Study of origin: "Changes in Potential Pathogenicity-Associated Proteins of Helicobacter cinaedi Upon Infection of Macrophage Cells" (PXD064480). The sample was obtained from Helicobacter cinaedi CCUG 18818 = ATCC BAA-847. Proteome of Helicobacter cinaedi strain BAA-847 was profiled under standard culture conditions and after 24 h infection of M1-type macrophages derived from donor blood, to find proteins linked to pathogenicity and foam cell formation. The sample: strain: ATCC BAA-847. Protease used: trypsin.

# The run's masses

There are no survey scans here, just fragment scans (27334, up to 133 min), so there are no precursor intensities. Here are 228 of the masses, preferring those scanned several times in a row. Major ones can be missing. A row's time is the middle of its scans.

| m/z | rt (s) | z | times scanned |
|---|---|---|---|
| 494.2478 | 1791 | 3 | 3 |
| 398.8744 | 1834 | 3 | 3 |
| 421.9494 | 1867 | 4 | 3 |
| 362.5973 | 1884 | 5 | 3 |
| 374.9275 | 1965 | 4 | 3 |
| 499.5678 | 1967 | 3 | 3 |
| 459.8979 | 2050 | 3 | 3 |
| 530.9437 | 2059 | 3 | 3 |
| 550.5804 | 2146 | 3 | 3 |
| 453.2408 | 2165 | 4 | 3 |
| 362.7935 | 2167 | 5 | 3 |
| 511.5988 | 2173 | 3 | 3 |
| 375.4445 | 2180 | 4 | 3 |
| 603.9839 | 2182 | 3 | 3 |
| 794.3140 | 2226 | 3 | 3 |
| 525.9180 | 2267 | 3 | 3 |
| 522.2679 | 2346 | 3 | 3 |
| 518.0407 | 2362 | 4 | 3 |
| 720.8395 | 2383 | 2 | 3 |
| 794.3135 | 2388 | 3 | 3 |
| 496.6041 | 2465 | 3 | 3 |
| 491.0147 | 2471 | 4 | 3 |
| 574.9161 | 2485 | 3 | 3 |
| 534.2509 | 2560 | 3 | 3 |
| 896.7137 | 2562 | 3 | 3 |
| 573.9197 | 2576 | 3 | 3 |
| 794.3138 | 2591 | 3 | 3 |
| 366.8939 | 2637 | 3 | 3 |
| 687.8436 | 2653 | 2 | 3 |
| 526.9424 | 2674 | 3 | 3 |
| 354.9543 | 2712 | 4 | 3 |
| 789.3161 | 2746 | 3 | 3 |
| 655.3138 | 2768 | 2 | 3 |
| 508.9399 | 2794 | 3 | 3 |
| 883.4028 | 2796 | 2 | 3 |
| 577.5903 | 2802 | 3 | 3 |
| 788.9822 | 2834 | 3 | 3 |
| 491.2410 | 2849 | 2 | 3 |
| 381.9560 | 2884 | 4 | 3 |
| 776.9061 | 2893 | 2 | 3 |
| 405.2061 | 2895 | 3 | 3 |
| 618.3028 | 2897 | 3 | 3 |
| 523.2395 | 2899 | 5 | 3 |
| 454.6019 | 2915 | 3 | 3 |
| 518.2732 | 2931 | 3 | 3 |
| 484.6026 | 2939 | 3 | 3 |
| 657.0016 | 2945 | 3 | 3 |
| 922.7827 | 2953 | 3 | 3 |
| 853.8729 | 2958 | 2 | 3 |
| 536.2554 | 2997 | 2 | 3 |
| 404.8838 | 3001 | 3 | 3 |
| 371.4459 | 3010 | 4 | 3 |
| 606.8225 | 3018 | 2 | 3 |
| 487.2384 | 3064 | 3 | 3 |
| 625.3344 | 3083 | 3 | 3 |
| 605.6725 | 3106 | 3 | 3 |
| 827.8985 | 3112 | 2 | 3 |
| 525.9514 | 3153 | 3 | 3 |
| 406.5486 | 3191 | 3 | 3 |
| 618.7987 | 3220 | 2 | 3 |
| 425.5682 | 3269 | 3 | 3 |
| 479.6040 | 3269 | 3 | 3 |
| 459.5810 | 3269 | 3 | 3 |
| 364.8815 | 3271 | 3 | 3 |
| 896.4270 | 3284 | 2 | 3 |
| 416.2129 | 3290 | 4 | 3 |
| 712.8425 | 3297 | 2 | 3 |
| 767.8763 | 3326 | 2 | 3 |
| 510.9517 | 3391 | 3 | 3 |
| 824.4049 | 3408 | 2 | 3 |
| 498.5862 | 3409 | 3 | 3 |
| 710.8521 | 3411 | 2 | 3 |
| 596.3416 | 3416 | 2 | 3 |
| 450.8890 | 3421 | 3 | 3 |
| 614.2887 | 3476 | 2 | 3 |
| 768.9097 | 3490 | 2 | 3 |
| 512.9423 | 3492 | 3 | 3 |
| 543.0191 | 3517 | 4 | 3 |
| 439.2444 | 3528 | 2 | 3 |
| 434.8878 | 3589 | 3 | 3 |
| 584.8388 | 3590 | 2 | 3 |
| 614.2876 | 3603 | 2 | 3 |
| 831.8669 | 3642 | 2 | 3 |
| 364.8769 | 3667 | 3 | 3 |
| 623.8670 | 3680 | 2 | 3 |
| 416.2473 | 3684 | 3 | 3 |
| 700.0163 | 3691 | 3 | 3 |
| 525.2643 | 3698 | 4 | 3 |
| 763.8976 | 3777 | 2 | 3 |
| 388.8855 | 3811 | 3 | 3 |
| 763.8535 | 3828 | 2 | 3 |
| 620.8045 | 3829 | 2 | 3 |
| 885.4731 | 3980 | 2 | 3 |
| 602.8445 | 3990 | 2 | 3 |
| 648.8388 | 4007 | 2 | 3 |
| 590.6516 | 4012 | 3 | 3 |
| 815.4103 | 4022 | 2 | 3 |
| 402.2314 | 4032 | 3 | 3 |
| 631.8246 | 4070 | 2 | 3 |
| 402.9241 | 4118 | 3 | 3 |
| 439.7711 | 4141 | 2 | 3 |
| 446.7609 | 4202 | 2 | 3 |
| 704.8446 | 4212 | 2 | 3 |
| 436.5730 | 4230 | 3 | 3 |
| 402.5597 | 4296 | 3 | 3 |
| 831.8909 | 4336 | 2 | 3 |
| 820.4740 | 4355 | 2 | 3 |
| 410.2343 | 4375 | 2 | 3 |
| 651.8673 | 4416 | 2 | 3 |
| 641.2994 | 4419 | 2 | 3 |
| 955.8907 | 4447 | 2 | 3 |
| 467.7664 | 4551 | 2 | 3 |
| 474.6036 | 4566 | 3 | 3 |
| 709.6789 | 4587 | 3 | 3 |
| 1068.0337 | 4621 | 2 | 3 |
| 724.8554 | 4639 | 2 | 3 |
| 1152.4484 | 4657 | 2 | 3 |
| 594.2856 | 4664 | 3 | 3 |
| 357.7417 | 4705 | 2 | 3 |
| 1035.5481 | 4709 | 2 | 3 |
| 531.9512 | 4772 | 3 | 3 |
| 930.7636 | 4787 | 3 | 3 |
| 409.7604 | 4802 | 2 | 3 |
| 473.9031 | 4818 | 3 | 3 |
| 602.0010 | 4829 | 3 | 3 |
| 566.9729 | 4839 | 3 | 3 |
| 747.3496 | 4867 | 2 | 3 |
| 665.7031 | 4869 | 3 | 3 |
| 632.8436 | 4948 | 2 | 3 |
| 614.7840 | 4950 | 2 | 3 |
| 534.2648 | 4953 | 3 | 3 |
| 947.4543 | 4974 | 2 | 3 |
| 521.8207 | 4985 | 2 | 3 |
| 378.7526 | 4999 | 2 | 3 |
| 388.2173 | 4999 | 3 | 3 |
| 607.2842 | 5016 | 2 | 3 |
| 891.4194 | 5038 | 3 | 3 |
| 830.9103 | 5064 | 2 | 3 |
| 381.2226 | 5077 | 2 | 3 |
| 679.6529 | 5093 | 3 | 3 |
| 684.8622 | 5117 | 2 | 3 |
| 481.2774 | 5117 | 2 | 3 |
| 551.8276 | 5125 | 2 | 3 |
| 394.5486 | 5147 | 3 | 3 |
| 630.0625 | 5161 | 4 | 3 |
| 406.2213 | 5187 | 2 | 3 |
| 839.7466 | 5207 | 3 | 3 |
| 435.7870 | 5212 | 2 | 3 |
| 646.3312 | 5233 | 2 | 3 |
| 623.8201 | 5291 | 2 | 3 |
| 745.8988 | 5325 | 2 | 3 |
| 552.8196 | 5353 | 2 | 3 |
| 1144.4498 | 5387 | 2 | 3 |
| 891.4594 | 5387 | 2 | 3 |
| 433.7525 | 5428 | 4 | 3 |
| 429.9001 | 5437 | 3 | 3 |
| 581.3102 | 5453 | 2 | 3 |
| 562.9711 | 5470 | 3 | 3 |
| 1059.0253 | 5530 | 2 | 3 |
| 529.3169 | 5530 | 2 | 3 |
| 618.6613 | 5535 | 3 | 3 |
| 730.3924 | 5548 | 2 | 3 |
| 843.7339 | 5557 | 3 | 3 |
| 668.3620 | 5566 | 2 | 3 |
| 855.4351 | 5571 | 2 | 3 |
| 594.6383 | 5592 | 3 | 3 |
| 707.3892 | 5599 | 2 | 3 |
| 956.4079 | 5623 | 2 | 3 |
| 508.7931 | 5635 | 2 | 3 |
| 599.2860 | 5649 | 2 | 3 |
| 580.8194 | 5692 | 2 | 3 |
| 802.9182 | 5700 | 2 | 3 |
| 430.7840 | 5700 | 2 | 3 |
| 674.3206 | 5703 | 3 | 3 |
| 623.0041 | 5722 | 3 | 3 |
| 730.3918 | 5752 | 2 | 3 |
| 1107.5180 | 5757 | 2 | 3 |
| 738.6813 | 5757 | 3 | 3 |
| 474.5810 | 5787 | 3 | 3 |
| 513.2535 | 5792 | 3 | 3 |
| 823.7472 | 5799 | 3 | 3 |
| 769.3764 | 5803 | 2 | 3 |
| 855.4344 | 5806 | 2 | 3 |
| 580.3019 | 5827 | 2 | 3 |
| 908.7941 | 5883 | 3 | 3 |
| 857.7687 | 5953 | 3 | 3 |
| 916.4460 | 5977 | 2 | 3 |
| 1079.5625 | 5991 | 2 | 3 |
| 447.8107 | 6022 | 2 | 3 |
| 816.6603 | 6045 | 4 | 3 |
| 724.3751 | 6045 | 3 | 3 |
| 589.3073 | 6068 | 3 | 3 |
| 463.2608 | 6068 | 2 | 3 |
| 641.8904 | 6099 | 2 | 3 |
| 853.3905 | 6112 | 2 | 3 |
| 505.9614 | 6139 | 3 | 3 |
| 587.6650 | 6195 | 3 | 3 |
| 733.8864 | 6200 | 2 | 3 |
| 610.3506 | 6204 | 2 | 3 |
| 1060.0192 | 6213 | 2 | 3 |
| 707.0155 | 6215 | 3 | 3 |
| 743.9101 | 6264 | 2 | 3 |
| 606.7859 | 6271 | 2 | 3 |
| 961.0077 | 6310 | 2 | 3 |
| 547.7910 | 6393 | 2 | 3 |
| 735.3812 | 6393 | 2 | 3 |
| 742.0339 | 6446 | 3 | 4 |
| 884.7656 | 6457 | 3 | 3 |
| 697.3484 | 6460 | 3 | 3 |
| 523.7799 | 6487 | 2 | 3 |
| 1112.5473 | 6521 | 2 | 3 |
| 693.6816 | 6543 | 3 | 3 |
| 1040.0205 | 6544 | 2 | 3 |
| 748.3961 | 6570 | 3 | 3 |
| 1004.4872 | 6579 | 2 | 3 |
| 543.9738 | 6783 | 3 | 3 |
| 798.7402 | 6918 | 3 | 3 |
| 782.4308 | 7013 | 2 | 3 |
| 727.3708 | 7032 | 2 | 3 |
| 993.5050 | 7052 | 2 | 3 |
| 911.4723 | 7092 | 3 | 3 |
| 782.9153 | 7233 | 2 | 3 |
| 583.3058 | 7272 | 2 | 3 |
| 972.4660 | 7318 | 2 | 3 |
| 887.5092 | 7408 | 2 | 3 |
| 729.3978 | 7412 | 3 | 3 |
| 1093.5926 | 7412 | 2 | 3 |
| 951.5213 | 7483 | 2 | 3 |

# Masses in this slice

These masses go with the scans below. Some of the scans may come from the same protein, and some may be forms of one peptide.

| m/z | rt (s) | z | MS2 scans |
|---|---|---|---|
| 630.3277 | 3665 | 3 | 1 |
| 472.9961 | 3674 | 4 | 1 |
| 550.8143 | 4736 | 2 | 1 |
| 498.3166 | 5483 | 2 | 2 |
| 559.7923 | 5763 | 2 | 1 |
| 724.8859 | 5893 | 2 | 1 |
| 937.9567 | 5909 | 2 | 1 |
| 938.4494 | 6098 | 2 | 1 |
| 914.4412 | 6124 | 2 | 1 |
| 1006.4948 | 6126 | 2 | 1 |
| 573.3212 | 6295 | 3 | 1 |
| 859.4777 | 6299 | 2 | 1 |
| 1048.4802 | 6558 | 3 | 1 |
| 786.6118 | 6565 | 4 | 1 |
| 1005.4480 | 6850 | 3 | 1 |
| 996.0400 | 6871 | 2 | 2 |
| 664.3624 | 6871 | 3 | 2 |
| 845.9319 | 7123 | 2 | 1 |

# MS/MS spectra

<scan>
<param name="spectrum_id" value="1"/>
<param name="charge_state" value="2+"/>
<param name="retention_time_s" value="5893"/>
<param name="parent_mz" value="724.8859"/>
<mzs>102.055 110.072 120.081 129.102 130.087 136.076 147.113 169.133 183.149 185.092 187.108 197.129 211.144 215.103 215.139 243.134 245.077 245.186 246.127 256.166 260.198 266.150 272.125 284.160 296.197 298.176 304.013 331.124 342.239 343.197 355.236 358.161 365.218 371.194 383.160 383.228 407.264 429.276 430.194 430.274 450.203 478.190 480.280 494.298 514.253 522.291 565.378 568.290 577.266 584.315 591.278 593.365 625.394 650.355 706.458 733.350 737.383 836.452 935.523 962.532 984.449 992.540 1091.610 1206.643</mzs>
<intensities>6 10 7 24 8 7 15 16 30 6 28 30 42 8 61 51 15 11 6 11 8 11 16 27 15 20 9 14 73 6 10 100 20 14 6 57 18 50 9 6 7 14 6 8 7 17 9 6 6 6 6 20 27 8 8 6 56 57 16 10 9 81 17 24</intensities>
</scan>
Matched peaks:
- 147.113: y1
- 260.198: y2
- 407.264: y3
- 522.291: y4
- 650.355: y5
- 737.383: y6
- 836.452: y7
- 935.523: y8
- 992.540: y9
- 1091.610: y10
- 1206.643: y11
- 243.134: b2
- 358.161: b3
- 514.253: b5
- 129.102: y1-H2O
- 130.087: y1-NH3
- 215.139: a2
- 187.108: int. VS
- 215.103: int. DV
- 245.077: int. ED
- 256.166: int. VGV
- 272.125: int. DVG
- 331.124: int. SQD
- 343.197: int. GVVS
- 355.236: int. VGVV
- 371.194: int. DVGV
- 430.194: int. VSQD
- 478.190: int. SQDF
- 102.055: imm. E
- 120.081: imm. F
Proposed sequence: LEDVGVVSQDFIK
Assignment confidence: near certain

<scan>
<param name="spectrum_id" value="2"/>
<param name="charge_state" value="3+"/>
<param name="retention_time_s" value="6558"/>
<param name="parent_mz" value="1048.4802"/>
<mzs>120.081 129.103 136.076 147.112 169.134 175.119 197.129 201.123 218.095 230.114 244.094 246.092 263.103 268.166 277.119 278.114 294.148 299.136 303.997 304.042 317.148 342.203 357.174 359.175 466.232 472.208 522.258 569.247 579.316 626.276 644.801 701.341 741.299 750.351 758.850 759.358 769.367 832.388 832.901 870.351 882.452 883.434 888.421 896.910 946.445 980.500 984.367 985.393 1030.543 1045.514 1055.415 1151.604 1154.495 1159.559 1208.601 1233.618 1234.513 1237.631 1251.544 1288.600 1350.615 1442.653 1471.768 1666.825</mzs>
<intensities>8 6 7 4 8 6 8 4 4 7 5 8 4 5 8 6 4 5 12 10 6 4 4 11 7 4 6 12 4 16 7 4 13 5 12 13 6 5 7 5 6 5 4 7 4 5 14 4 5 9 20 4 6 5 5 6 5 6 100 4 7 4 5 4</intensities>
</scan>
Matched peaks:
- 175.119: y1
- 569.247: y4
- 741.299: y6
- 870.351: y7
- 984.367: y8
- 1055.415: y9
- 1154.495: y10
- 1251.544: y11
- 626.276: y11^2+
- 1350.615: y12
- 769.367: b6
- 882.452: b7
- 1045.514: b8
- 1159.559: b9
- 1288.600: b10
- 644.801: b10^2+
- 701.341: b11^2+
- 758.850: b12^2+
- 832.388: b13^2+
- 896.910: b14^2+
- 946.445: b15^2+
- 1234.513: y11-NH3
- 750.351: b12-NH3^2+
- 169.134: int. VP-CO
- 197.129: int. VP
- 244.094: int. NE
- 263.103: int. DF
- 268.166: int. PVA
- 277.119: int. FE
- 278.114: int. YN
- 357.174: int. NEL
- 120.081: imm. F
- 136.076: imm. Y
- 759.358: b12^2+ 13C
Proposed sequence: KHNPYELYNELDFEVPVANEGDC(cam)YAR as its M+1 isotope
Assignment confidence: near certain

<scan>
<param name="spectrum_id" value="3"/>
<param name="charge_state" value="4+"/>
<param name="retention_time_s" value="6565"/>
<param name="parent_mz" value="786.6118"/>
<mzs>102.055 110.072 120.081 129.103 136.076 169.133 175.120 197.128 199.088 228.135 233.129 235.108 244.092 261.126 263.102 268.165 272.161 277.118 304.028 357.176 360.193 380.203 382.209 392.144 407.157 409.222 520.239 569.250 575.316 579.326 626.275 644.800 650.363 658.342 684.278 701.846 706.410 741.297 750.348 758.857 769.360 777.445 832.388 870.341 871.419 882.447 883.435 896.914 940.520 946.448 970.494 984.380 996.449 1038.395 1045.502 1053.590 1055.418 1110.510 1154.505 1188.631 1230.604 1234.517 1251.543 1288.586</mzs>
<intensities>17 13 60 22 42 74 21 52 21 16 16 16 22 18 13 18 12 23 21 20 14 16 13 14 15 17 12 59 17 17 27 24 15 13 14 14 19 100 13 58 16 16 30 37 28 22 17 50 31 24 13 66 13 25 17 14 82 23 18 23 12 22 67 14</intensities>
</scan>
Matched peaks:
- 175.120: y1
- 409.222: y3
- 569.250: y4
- 684.278: y5
- 741.297: y6
- 870.341: y7
- 984.380: y8
- 1055.418: y9
- 1251.543: y11
- 626.275: y11^2+
- 380.203: b3
- 769.360: b6
- 882.447: b7
- 1045.502: b8
- 1288.586: b10
- 644.800: b10^2+
- 758.857: b12^2+
- 832.388: b13^2+
- 896.914: b14^2+
- 946.448: b15^2+
- 1038.395: y9-NH3
- 1234.517: y11-NH3
- 750.348: b12-NH3^2+
- 169.133: int. VP-CO
- 197.128: int. VP
- 235.108: int. YA
- 244.092: int. NE
- 263.102: int. DF
- 268.165: int. PVA
- 277.118: int. FE
- 357.176: int. NEL
- 382.209: int. PVAN
- 392.144: int. DFE
- 407.157: int. YNE
- 520.239: int. ELYN
- 102.055: imm. E
- 110.072: imm. H
- 120.081: imm. F
- 136.076: imm. Y
Proposed sequence: KHNPYELYNELDFEVPVANEGDC(cam)YAR as its M+1 isotope
Assignment confidence: near certain

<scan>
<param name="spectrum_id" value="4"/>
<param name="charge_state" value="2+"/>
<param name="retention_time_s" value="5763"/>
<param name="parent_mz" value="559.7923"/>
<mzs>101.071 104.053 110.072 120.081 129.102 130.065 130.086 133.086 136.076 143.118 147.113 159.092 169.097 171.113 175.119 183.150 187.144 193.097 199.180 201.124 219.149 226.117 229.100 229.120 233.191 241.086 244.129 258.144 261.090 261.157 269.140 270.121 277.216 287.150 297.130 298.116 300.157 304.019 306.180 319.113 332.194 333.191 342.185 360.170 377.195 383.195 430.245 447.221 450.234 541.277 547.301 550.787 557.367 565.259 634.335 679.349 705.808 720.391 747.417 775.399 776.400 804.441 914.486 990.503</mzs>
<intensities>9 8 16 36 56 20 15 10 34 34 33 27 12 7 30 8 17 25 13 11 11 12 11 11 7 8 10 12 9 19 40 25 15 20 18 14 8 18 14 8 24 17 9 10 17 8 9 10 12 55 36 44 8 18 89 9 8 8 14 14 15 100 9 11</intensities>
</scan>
Matched peaks:
- 175.119: y1
- 377.195: y3
- 547.301: y5
- 634.335: y6
- 747.417: y7
- 804.441: y8
- 990.503: y9
- 360.170: y3-NH3
- 297.130: b2-H2O
- 298.116: b2-NH3
- 101.071: a1
- 287.150: a2
- 550.787: precursor-H2O^2+
- 258.144: int. GLS
- 104.053: imm. M
- 159.092: imm. W
Proposed sequence: QWGLSGIMAR
Assignment confidence: near certain

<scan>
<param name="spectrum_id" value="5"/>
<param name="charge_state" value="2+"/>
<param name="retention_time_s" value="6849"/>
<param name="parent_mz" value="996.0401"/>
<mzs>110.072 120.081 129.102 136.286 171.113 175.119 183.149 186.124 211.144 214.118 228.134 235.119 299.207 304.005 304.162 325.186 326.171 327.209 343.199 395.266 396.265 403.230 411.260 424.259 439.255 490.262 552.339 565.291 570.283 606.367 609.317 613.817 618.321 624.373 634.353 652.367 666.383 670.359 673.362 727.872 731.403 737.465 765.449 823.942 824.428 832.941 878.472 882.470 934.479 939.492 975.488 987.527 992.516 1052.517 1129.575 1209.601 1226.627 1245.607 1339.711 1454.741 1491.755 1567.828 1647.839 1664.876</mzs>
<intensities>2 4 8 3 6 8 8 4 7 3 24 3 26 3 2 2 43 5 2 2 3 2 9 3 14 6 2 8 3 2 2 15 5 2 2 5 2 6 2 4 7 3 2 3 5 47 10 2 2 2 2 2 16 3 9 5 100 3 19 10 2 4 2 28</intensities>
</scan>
Matched peaks:
- 175.119: y1
- 304.162: y2
- 403.230: y3
- 490.262: y4
- 618.321: y5
- 731.403: y6
- 878.472: y7
- 992.516: y8
- 1129.575: y9
- 565.291: y9^2+
- 1226.627: y10
- 613.817: y10^2+
- 1339.711: y11
- 670.359: y11^2+
- 1454.741: y12
- 727.872: y12^2+
- 1567.828: y13
- 1664.876: y14
- 832.941: y14^2+
- 882.470: y15^2+
- 939.492: y17^2+
- 171.113: b2
- 228.134: b3
- 424.259: b5
- 652.367: b7
- 765.449: b8
- 975.488: y8-NH3
- 1209.601: y10-NH3
- 1647.839: y14-NH3
- 823.942: y14-H2O^2+
- 824.428: y14-NH3^2+
- 634.353: b7-H2O
- 624.373: a7
- 987.527: precursor-NH3^2+
- 183.149: int. PL-CO
- 211.144: int. PL
- 214.118: int. GGV
- 235.119: int. PH
- 326.171: int. PLD
- 439.255: int. PLDL
- 609.317: int. PHNFL
- 673.362: int. PLDLPH
- 110.072: imm. H
- 120.081: imm. F
Proposed sequence: IGGVPLDLPHNFLQSVER
Assignment confidence: near certain

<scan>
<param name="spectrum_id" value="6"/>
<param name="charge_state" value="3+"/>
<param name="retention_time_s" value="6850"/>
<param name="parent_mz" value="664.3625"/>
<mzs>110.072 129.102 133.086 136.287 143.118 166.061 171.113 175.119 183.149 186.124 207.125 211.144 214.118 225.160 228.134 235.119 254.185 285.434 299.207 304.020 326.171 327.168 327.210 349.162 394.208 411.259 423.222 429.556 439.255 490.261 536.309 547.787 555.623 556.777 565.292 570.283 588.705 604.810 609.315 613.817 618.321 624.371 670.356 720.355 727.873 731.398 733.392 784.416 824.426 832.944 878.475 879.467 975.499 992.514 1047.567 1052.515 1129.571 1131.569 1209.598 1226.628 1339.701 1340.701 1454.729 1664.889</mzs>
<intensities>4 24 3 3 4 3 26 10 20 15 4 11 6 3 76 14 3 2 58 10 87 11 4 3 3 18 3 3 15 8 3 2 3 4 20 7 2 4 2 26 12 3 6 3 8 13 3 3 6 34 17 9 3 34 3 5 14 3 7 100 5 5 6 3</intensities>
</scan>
Same neutral mass as scan 5, in a different charge state and at about the same time. Shared peaks include that scan's y10, y10^2+, y11, y11^2+, y12, y12^2+, y14 and y14^2+.
Matched peaks:
- 175.119: y1
- 490.261: y4
- 618.321: y5
- 731.398: y6
- 878.475: y7
- 992.514: y8
- 1129.571: y9
- 565.292: y9^2+
- 1226.628: y10
- 613.817: y10^2+
- 1339.701: y11
- 670.356: y11^2+
- 1454.729: y12
- 727.873: y12^2+
- 784.416: y13^2+
- 1664.889: y14
- 832.944: y14^2+
- 171.113: b2
- 228.134: b3
- 975.499: y8-NH3
- 556.777: y9-NH3^2+
- 1209.598: y10-NH3
- 604.810: y10-H2O^2+
- 824.426: y14-NH3^2+
- 143.118: a2
- 183.149: int. PL-CO
- 207.125: int. PH-CO
- 211.144: int. PL
- 214.118: int. GGV
- 235.119: int. PH
- 326.171: int. PLD
- 349.162: int. PHN
- 439.255: int. PLDL
- 536.309: int. PLDLP
- 609.315: int. PHNFL
- 110.072: imm. H
- 1340.701: y11 13C
Proposed sequence: IGGVPLDLPHNFLQSVER
Assignment confidence: near certain

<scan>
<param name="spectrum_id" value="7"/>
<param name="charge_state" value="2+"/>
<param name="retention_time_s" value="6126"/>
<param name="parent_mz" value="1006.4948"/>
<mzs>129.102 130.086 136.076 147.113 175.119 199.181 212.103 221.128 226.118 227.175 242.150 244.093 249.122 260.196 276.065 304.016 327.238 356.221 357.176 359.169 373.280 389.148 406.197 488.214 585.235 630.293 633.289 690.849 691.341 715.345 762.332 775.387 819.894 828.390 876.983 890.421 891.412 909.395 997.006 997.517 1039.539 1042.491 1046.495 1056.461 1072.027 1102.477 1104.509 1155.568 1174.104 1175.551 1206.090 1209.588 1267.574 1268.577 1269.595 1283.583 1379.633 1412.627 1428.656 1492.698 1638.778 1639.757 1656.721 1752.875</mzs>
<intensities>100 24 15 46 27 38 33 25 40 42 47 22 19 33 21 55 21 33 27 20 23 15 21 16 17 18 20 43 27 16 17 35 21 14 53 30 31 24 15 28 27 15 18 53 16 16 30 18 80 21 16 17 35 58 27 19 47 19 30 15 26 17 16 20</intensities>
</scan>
Matched peaks:
- 147.113: y1
- 633.289: y5
- 762.332: y6
- 909.395: y7
- 1056.461: y8
- 1283.583: y10
- 1412.627: y11
- 129.102: y1-H2O
- 130.086: y1-NH3
- 1656.721: y13-NH3
Proposed sequence: LKPNFENIFFEQENDK
Assignment confidence: very likely

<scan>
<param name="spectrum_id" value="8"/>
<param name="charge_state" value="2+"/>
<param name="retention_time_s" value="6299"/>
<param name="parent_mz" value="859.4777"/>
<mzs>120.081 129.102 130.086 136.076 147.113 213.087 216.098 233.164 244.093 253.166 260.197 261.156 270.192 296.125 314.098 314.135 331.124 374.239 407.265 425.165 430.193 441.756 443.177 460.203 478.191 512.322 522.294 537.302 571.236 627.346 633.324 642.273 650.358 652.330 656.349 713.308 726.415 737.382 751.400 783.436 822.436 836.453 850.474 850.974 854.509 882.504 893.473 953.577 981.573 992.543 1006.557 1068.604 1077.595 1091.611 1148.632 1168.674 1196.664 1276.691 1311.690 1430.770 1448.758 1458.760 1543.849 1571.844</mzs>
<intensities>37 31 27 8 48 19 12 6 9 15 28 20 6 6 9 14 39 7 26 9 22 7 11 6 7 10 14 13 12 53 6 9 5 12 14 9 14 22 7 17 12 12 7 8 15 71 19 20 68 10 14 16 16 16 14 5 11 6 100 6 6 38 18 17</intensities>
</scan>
Relative to scan 1, the neutral mass is about 269.18 Da heavier. The peaks in common include scan 1's y1, y2, y3, y4, y6, y7, y9 and y10. Moved by the same mass: that scan's b2 to 512.322 (b4 here), b3 to 627.346 (b5 here), b5 to 783.436 (b7 here).
Matched peaks:
- 147.113: y1
- 260.197: y2
- 407.265: y3
- 522.294: y4
- 737.382: y6
- 836.453: y7
- 992.543: y9
- 1091.611: y10
- 1448.758: y13
- 270.192: b2
- 512.322: b4
- 627.346: b5
- 726.415: b6
- 783.436: b7
- 882.504: b8
- 441.756: b8^2+
- 981.573: b9
- 1068.604: b10
- 1196.664: b11
- 1311.690: b12
- 656.349: b12^2+
- 1458.760: b13
- 1571.844: b14
- 129.102: y1-H2O
- 130.086: y1-NH3
- 633.324: y5-NH3
- 537.302: y10-H2O^2+
- 253.166: b2-NH3
- 854.509: a8
- 953.577: a9
- 1168.674: a11
- 1430.770: a13
- 1543.849: a14
- 850.474: precursor-H2O^2+
- 216.098: int. SQ
- 244.093: int. QD
- 331.124: int. SQD
- 430.193: int. VSQD
- 478.191: int. SQDF
- 120.081: imm. F
- 850.974: precursor-H2O^2+ 13C
Proposed sequence: IRLEDVGVVSQDFIK
Assignment confidence: near certain

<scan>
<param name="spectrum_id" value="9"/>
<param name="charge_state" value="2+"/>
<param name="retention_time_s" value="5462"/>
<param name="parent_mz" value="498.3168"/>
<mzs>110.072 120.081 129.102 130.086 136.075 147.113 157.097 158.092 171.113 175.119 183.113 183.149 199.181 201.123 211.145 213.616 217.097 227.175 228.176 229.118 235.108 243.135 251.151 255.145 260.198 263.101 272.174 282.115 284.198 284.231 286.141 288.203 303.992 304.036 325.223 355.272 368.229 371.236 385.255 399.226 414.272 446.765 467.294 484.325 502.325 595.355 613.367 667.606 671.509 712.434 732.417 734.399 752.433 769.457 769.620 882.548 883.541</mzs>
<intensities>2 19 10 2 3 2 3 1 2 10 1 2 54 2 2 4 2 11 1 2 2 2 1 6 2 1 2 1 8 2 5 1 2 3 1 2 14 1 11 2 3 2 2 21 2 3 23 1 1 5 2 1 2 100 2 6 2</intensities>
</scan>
Matched peaks:
- 175.119: y1
- 288.203: y2
- 385.255: y3
- 484.325: y4
- 613.367: y5
- 712.434: y6
- 769.457: y7
- 882.548: y8
- 227.175: b2
- 284.198: b3
- 158.092: y1-NH3
- 368.229: y3-NH3
- 467.294: y4-NH3
- 595.355: y5-H2O
- 752.433: y7-NH3
- 199.181: a2
- 129.102: int. GV-CO
- 157.097: int. GV
- 171.113: int. IG
- 183.149: int. PL-CO
- 201.123: int. VE-CO
- 211.145: int. PL
- 229.118: int. VE
- 286.141: int. GVE
- 399.226: int. IGVE
Proposed sequence: LIGVEVPLR
Assignment confidence: near certain

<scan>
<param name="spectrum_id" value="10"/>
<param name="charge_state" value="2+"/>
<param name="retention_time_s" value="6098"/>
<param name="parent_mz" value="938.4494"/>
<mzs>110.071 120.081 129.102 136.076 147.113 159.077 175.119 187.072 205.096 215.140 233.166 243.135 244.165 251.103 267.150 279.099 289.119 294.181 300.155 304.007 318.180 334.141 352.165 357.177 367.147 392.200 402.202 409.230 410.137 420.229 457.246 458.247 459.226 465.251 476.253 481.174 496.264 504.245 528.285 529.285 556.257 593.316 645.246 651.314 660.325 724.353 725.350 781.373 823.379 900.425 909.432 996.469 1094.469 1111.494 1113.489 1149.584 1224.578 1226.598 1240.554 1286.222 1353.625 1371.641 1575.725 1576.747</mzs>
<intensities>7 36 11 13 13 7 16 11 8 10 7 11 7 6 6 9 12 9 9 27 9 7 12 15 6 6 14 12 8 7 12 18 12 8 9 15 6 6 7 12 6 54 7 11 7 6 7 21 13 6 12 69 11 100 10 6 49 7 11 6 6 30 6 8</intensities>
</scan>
Matched peaks:
- 175.119: y1
- 409.230: y3
- 496.264: y4
- 593.316: y5
- 724.353: y6
- 781.373: y7
- 909.432: y8
- 996.469: y9
- 1111.494: y10
- 556.257: y10^2+
- 1224.578: y11
- 1371.641: y12
- 1575.725: y14
- 187.072: b2
- 300.155: b3
- 357.177: b4
- 504.245: b5
- 651.314: b6
- 392.200: y3-NH3
- 1094.469: y10-NH3
- 1353.625: y12-H2O
- 900.425: y16-H2O^2+
- 159.077: a2
- 476.253: a5
- 205.096: int. GF
- 215.140: int. EL-CO
- 243.135: int. EL
- 318.180: int. LGF
- 352.165: int. GFF
- 465.251: int. LGFF
- 110.071: imm. H
- 120.081: imm. F
- 725.350: y6 13C
Proposed sequence: GELGFFIN(deam)SQGMPSPHR as its M+1 isotope
Assignment confidence: very likely

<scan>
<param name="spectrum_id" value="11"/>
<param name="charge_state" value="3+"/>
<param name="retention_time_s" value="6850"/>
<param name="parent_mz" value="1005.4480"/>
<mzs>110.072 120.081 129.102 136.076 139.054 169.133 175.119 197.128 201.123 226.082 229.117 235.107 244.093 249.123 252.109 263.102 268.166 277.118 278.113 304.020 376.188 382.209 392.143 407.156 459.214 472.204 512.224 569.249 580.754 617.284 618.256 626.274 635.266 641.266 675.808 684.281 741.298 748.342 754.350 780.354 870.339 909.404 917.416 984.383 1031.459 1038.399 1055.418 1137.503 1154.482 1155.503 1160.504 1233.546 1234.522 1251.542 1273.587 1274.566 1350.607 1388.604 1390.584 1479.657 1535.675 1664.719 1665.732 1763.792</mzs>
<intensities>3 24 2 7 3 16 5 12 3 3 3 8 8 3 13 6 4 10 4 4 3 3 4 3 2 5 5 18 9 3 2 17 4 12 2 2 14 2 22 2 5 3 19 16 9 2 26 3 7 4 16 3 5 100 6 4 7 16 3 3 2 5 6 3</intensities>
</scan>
Matched peaks:
- 175.119: y1
- 569.249: y4
- 684.281: y5
- 741.298: y6
- 870.339: y7
- 984.383: y8
- 1055.418: y9
- 1154.482: y10
- 1251.542: y11
- 626.274: y11^2+
- 1350.607: y12
- 675.808: y12^2+
- 1479.657: y13
- 252.109: b2
- 512.224: b4
- 641.266: b5
- 754.350: b6
- 917.416: b7
- 459.214: b7^2+
- 1031.459: b8
- 1160.504: b9
- 580.754: b9^2+
- 1273.587: b10
- 1388.604: b11
- 1535.675: b12
- 1664.719: b13
- 1763.792: b14
- 1038.399: y9-NH3
- 1234.522: y11-NH3
- 169.133: int. VP-CO
- 197.128: int. VP
- 201.123: int. LD-CO
- 226.082: int. NE-H2O
- 229.117: int. LD
- 235.107: int. YA
- 244.093: int. NE
- 249.123: int. FE-CO
- 263.102: int. DF
- 268.166: int. PVA
- 277.118: int. FE
- 278.113: int. YN
- 376.188: int. LDF
- 382.209: int. PVAN
- 392.143: int. DFE
- 407.156: int. YNE
- 472.204: int. NELD
- 780.354: int. PYELYN
- 110.072: imm. H
- 120.081: imm. F
- 136.076: imm. Y
- 1665.732: b13 13C
Proposed sequence: HNPYELYNELDFEVPVANEGDC(cam)YAR
Assignment confidence: near certain

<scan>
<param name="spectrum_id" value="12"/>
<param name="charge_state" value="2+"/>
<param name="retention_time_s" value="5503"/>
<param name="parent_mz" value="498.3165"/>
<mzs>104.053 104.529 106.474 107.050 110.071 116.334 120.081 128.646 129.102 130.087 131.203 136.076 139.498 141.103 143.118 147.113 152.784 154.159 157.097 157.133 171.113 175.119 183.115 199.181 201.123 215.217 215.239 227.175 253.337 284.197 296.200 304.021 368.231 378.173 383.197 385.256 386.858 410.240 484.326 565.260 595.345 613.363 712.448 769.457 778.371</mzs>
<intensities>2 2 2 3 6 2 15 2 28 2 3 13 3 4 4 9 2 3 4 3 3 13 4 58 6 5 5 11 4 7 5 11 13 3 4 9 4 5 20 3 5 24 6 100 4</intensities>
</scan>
Same precursor as scan 9. Recurring here: scan 9's b2, b3, y1, y3, y4, y5 and y7.
Matched peaks:
- 175.119: y1
- 385.256: y3
- 484.326: y4
- 613.363: y5
- 769.457: y7
- 227.175: b2
- 284.197: b3
- 368.231: y3-NH3
- 199.181: a2
- 129.102: int. GV-CO
- 143.118: int. IG-CO
- 157.097: int. GV
- 171.113: int. IG
Proposed sequence: LIGVEVPLR
Assignment confidence: near certain

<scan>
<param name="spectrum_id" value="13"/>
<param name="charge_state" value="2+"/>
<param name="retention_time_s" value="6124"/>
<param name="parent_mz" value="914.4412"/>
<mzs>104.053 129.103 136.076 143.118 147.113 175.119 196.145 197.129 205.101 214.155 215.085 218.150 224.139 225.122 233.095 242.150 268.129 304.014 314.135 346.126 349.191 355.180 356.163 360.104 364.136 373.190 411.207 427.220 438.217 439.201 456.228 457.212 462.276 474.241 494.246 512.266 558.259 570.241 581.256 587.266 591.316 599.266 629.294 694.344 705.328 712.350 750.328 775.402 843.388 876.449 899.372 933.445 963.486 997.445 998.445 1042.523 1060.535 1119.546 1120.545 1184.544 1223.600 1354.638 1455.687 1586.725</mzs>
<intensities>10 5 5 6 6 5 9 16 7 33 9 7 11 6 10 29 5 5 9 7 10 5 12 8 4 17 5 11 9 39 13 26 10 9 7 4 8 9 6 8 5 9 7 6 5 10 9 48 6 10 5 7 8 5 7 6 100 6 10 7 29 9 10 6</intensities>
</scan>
Matched peaks:
- 147.113: y1
- 218.150: y2
- 349.191: y3
- 462.276: y4
- 591.316: y5
- 775.402: y7
- 876.449: y8
- 963.486: y9
- 1060.535: y10
- 1223.600: y11
- 1354.638: y12
- 1455.687: y13
- 1586.725: y14
- 242.150: b2
- 373.190: b3
- 474.241: b4
- 129.103: y1-H2O
- 1042.523: y10-H2O
- 224.139: b2-H2O
- 225.122: b2-NH3
- 355.180: b3-H2O
- 356.163: b3-NH3
- 456.228: b4-H2O
- 457.212: b4-NH3
- 587.266: b5-H2O
- 750.328: b6-H2O
- 214.155: a2
- 205.101: int. MT-CO
- 215.085: int. MT-H2O
- 233.095: int. MT
- 314.135: int. PSE
- 346.126: int. MTM-H2O
- 364.136: int. MTM
- 427.220: int. PSEI
- 558.259: int. PSEIM
- 599.266: int. PSTPSE
- 629.294: int. PSEIMA
- 104.053: imm. M
- 136.076: imm. Y
Proposed sequence: QLMTMYPSTPSEIMAK
Assignment confidence: near certain

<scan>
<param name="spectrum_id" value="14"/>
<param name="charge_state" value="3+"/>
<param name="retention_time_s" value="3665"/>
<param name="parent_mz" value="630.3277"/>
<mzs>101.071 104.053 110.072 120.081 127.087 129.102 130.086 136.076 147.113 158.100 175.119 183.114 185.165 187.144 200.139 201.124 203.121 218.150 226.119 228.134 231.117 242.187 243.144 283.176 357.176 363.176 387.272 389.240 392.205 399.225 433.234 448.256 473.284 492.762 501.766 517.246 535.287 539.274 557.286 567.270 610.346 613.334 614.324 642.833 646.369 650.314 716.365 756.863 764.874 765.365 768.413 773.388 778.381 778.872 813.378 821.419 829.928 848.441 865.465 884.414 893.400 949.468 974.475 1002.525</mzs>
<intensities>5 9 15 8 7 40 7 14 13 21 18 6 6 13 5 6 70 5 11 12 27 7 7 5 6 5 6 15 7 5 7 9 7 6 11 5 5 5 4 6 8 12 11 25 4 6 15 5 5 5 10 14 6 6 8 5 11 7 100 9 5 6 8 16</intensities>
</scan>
Matched peaks:
- 175.119: y1
- 473.284: y4
- 610.346: y5
- 768.413: y7
- 865.465: y8
- 433.234: y8^2+
- 1002.525: y9
- 501.766: y9^2+
- 614.324: y11^2+
- 642.833: y12^2+
- 716.365: y13^2+
- 773.388: y14^2+
- 829.928: y15^2+
- 231.117: b2
- 848.441: y8-NH3
- 492.762: y9-H2O^2+
- 557.286: y10-NH3^2+
- 764.874: y14-NH3^2+
- 821.419: y15-NH3^2+
- 203.121: a2
- 200.139: int. IN-CO
- 226.119: int. PQ
- 228.134: int. IN
- 363.176: int. PQH
- 101.071: imm. Q
- 104.053: imm. M
- 110.072: imm. H
- 120.081: imm. F
Proposed sequence: MVINFGPQHPSAHGQLR
Assignment confidence: near certain

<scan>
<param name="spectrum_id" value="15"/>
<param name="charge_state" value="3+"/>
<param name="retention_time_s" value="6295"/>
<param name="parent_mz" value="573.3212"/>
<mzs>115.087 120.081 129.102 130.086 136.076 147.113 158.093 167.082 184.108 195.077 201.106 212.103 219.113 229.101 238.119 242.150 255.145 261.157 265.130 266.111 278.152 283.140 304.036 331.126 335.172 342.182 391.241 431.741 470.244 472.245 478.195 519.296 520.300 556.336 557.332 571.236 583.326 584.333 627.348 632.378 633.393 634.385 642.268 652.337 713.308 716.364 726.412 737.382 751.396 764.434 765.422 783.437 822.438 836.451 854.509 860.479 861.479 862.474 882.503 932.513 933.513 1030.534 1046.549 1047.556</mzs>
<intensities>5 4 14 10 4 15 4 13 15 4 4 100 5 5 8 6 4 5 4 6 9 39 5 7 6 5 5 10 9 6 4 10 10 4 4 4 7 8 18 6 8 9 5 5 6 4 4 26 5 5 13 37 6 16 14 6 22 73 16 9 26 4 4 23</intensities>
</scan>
Same neutral mass as scan 8, in a different charge state and at about the same time. Recurring here: scan 8's b5, b6, b7, b8, y1, y6 and y7.
Matched peaks:
- 147.113: y1
- 737.382: y6
- 836.451: y7
- 627.348: b5
- 726.412: b6
- 783.437: b7
- 882.503: b8
- 129.102: y1-H2O
- 130.086: y1-NH3
- 765.422: b7-H2O
- 854.509: a8
- 331.126: int. SQD
- 478.195: int. SQDF
- 120.081: imm. F
Proposed sequence: IRLEDVGVVSQDFIK
Assignment confidence: very likely

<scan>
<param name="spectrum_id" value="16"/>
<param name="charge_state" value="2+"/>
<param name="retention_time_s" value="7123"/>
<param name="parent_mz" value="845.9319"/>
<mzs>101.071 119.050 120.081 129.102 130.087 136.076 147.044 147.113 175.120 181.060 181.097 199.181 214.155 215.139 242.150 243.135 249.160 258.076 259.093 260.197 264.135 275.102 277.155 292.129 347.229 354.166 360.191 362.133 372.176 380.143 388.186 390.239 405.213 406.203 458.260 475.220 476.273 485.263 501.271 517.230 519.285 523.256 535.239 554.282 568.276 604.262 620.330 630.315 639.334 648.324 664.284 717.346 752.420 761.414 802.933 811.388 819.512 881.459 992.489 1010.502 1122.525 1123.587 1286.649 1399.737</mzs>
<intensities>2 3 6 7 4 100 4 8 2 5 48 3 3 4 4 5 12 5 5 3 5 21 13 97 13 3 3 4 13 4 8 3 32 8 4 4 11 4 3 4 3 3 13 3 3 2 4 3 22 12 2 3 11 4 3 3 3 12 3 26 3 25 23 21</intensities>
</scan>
Matched peaks:
- 147.113: y1
- 260.197: y2
- 347.229: y3
- 476.273: y4
- 639.334: y5
- 752.420: y6
- 881.459: y7
- 1010.502: y8
- 1123.587: y9
- 1286.649: y10
- 1399.737: y11
- 292.129: b2
- 405.213: b3
- 568.276: b4
- 129.102: y1-H2O
- 130.087: y1-NH3
- 458.260: y4-H2O
- 992.489: y8-H2O
- 275.102: b2-NH3
- 388.186: b3-NH3
- 264.135: a2
- 214.155: int. QL-CO
- 215.139: int. IE-CO
- 242.150: int. QL
- 243.135: int. IE
- 249.160: int. LY-CO
- 259.093: int. EE
- 277.155: int. LY
- 354.166: int. IEE-H2O
- 362.133: int. YES-H2O
- 372.176: int. IEE
- 380.143: int. YES
- 390.239: int. LYI
- 485.263: int. IEEI
- 535.239: int. YIEE
- 101.071: imm. Q
- 136.076: imm. Y
Proposed sequence: YQLYIEEIYESIK
Assignment confidence: near certain

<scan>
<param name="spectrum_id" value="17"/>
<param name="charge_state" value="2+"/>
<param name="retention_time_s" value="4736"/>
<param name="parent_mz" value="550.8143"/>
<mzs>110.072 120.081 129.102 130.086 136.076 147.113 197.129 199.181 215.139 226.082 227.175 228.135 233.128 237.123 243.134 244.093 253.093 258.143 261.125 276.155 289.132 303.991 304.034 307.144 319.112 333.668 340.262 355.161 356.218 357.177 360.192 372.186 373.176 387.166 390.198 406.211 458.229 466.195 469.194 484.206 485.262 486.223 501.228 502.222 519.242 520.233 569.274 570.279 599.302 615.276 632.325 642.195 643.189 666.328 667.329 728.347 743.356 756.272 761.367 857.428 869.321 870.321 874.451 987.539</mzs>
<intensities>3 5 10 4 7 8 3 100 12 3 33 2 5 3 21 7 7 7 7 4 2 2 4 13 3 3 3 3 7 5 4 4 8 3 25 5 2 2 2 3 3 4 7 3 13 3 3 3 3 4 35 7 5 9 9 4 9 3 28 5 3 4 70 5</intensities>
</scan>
Matched peaks:
- 147.113: y1
- 276.155: y2
- 390.198: y3
- 519.242: y4
- 632.325: y5
- 761.367: y6
- 874.451: y7
- 987.539: y8
- 227.175: b2
- 340.262: b3
- 129.102: y1-H2O
- 130.086: y1-NH3
- 258.143: y2-H2O
- 372.186: y3-H2O
- 373.176: y3-NH3
- 501.228: y4-H2O
- 743.356: y6-H2O
- 857.428: y7-NH3
- 485.262: y8-H2O^2+
- 199.181: a2
- 215.139: int. LE-CO
- 226.082: int. EN-H2O
- 243.134: int. LE
- 244.093: int. EN
- 356.218: int. ILE
- 357.177: int. LEN
Proposed sequence: LILELENEK
Assignment confidence: near certain

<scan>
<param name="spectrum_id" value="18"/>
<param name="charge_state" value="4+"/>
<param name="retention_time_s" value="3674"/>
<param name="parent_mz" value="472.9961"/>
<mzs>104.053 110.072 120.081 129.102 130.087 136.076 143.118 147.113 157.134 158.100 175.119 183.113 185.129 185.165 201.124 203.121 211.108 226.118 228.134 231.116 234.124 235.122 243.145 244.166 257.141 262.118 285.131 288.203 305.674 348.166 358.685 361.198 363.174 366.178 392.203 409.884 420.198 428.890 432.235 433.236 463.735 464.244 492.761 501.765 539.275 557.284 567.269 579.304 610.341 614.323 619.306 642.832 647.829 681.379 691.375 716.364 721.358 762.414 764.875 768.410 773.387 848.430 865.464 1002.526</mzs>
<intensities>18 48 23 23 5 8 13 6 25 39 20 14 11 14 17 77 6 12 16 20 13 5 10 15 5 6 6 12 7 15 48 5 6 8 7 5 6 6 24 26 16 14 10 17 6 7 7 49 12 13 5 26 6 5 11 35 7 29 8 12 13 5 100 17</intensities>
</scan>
Same neutral mass as scan 14, in a different charge state and at about the same time. Shared peaks include scan 14's y8, y8^2+, y9, y9^2+, y11^2+, y12^2+, y13^2+ and y14^2+.
Matched peaks:
- 175.119: y1
- 288.203: y2
- 610.341: y5
- 305.674: y5^2+
- 681.379: y6
- 768.410: y7
- 865.464: y8
- 433.236: y8^2+
- 1002.526: y9
- 501.765: y9^2+
- 614.323: y11^2+
- 409.884: y11^3+
- 642.832: y12^2+
- 428.890: y12^3+
- 716.364: y13^2+
- 773.387: y14^2+
- 231.116: b2
- 848.430: y8-NH3
- 492.761: y9-H2O^2+
- 557.284: y10-NH3^2+
- 764.875: y14-NH3^2+
- 203.121: a2
- 226.118: int. PQ
- 228.134: int. IN
- 234.124: int. NF-CO
- 262.118: int. NF
- 420.198: int. GPQH
- 104.053: imm. M
- 110.072: imm. H
- 120.081: imm. F
Proposed sequence: MVINFGPQHPSAHGQLR
Assignment confidence: near certain

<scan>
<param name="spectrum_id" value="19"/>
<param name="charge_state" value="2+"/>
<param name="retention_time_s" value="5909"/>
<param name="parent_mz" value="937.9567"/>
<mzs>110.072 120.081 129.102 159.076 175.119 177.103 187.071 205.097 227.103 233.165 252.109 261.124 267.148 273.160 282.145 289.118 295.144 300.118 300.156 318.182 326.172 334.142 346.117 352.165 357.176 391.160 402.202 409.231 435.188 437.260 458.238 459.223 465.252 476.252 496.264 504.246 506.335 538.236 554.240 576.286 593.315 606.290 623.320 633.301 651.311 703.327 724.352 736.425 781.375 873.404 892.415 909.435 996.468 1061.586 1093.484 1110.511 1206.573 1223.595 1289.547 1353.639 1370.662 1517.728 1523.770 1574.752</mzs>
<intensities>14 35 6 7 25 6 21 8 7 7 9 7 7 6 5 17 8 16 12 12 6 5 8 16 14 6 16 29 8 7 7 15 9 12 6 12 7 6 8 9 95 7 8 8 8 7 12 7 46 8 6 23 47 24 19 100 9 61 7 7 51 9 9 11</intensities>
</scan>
Matched peaks:
- 175.119: y1
- 409.231: y3
- 496.264: y4
- 593.315: y5
- 724.352: y6
- 781.375: y7
- 909.435: y8
- 996.468: y9
- 1110.511: y10
- 1223.595: y11
- 1370.662: y12
- 1517.728: y13
- 1574.752: y14
- 187.071: b2
- 300.156: b3
- 357.176: b4
- 504.246: b5
- 651.311: b6
- 576.286: y5-NH3
- 892.415: y8-NH3
- 1093.484: y10-NH3
- 1206.573: y11-NH3
- 1353.639: y12-NH3
- 282.145: b3-H2O
- 633.301: b6-H2O
- 159.076: a2
- 476.252: a5
- 623.320: a6
- 177.103: int. GF-CO
- 205.097: int. GF
- 267.148: int. FF-CO
- 295.144: int. FF
- 318.182: int. LGF
- 352.165: int. GFF
- 465.252: int. LGFF
- 110.072: imm. H
- 120.081: imm. F
Proposed sequence: GELGFFINSQGMPSPHR as its M+1 isotope
Assignment confidence: near certain

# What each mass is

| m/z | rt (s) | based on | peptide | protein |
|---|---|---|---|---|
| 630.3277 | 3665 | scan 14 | MVINFGPQHPSAHGQLR | nuoD |
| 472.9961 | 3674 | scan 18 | MVINFGPQHPSAHGQLR | nuoD |
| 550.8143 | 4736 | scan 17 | LILELENEK | nuoD |
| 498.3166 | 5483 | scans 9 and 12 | LIGVEVPLR | nuoD |
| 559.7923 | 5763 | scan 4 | QWGLSGIMAR | nuoD |
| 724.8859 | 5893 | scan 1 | LEDVGVVSQDFIK | nuoD |
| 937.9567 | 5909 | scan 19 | GELGFFINSQGMPSPHR as its M+1 isotope | nuoD |
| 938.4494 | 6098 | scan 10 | GELGFFIN(deam)SQGMPSPHR as its M+1 isotope | nuoD |
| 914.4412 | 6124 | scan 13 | QLMTMYPSTPSEIMAK | nuoD |
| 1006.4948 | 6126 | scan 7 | LKPNFENIFFEQENDK | nuoD |
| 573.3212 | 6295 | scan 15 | IRLEDVGVVSQDFIK | nuoD |
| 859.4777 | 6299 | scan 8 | IRLEDVGVVSQDFIK | nuoD |
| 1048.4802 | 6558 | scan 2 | KHNPYELYNELDFEVPVANEGDC(cam)YAR as its M+1 isotope | nuoD |
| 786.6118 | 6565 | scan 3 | KHNPYELYNELDFEVPVANEGDC(cam)YAR as its M+1 isotope | nuoD |
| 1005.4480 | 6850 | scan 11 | HNPYELYNELDFEVPVANEGDC(cam)YAR | nuoD |
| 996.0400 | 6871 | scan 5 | IGGVPLDLPHNFLQSVER | nuoD |
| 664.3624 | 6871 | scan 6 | IGGVPLDLPHNFLQSVER | nuoD |
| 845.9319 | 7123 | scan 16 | YQLYIEEIYESIK | nuoD |

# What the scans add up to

- Scans 1, 2, 3, 4, 5, 6, 7, 8, 9, 10, 11, 12, 13, 14, 15, 16, 17, 18 and 19: 13 peptides of NADH-quinone oxidoreductase subunit D (nuoD, A0AAI8MLP0). These scans cover residues 8-49, 102-110, 173-190, 214-238, 248-286, 290-305 and 351-367 of its 409 residues.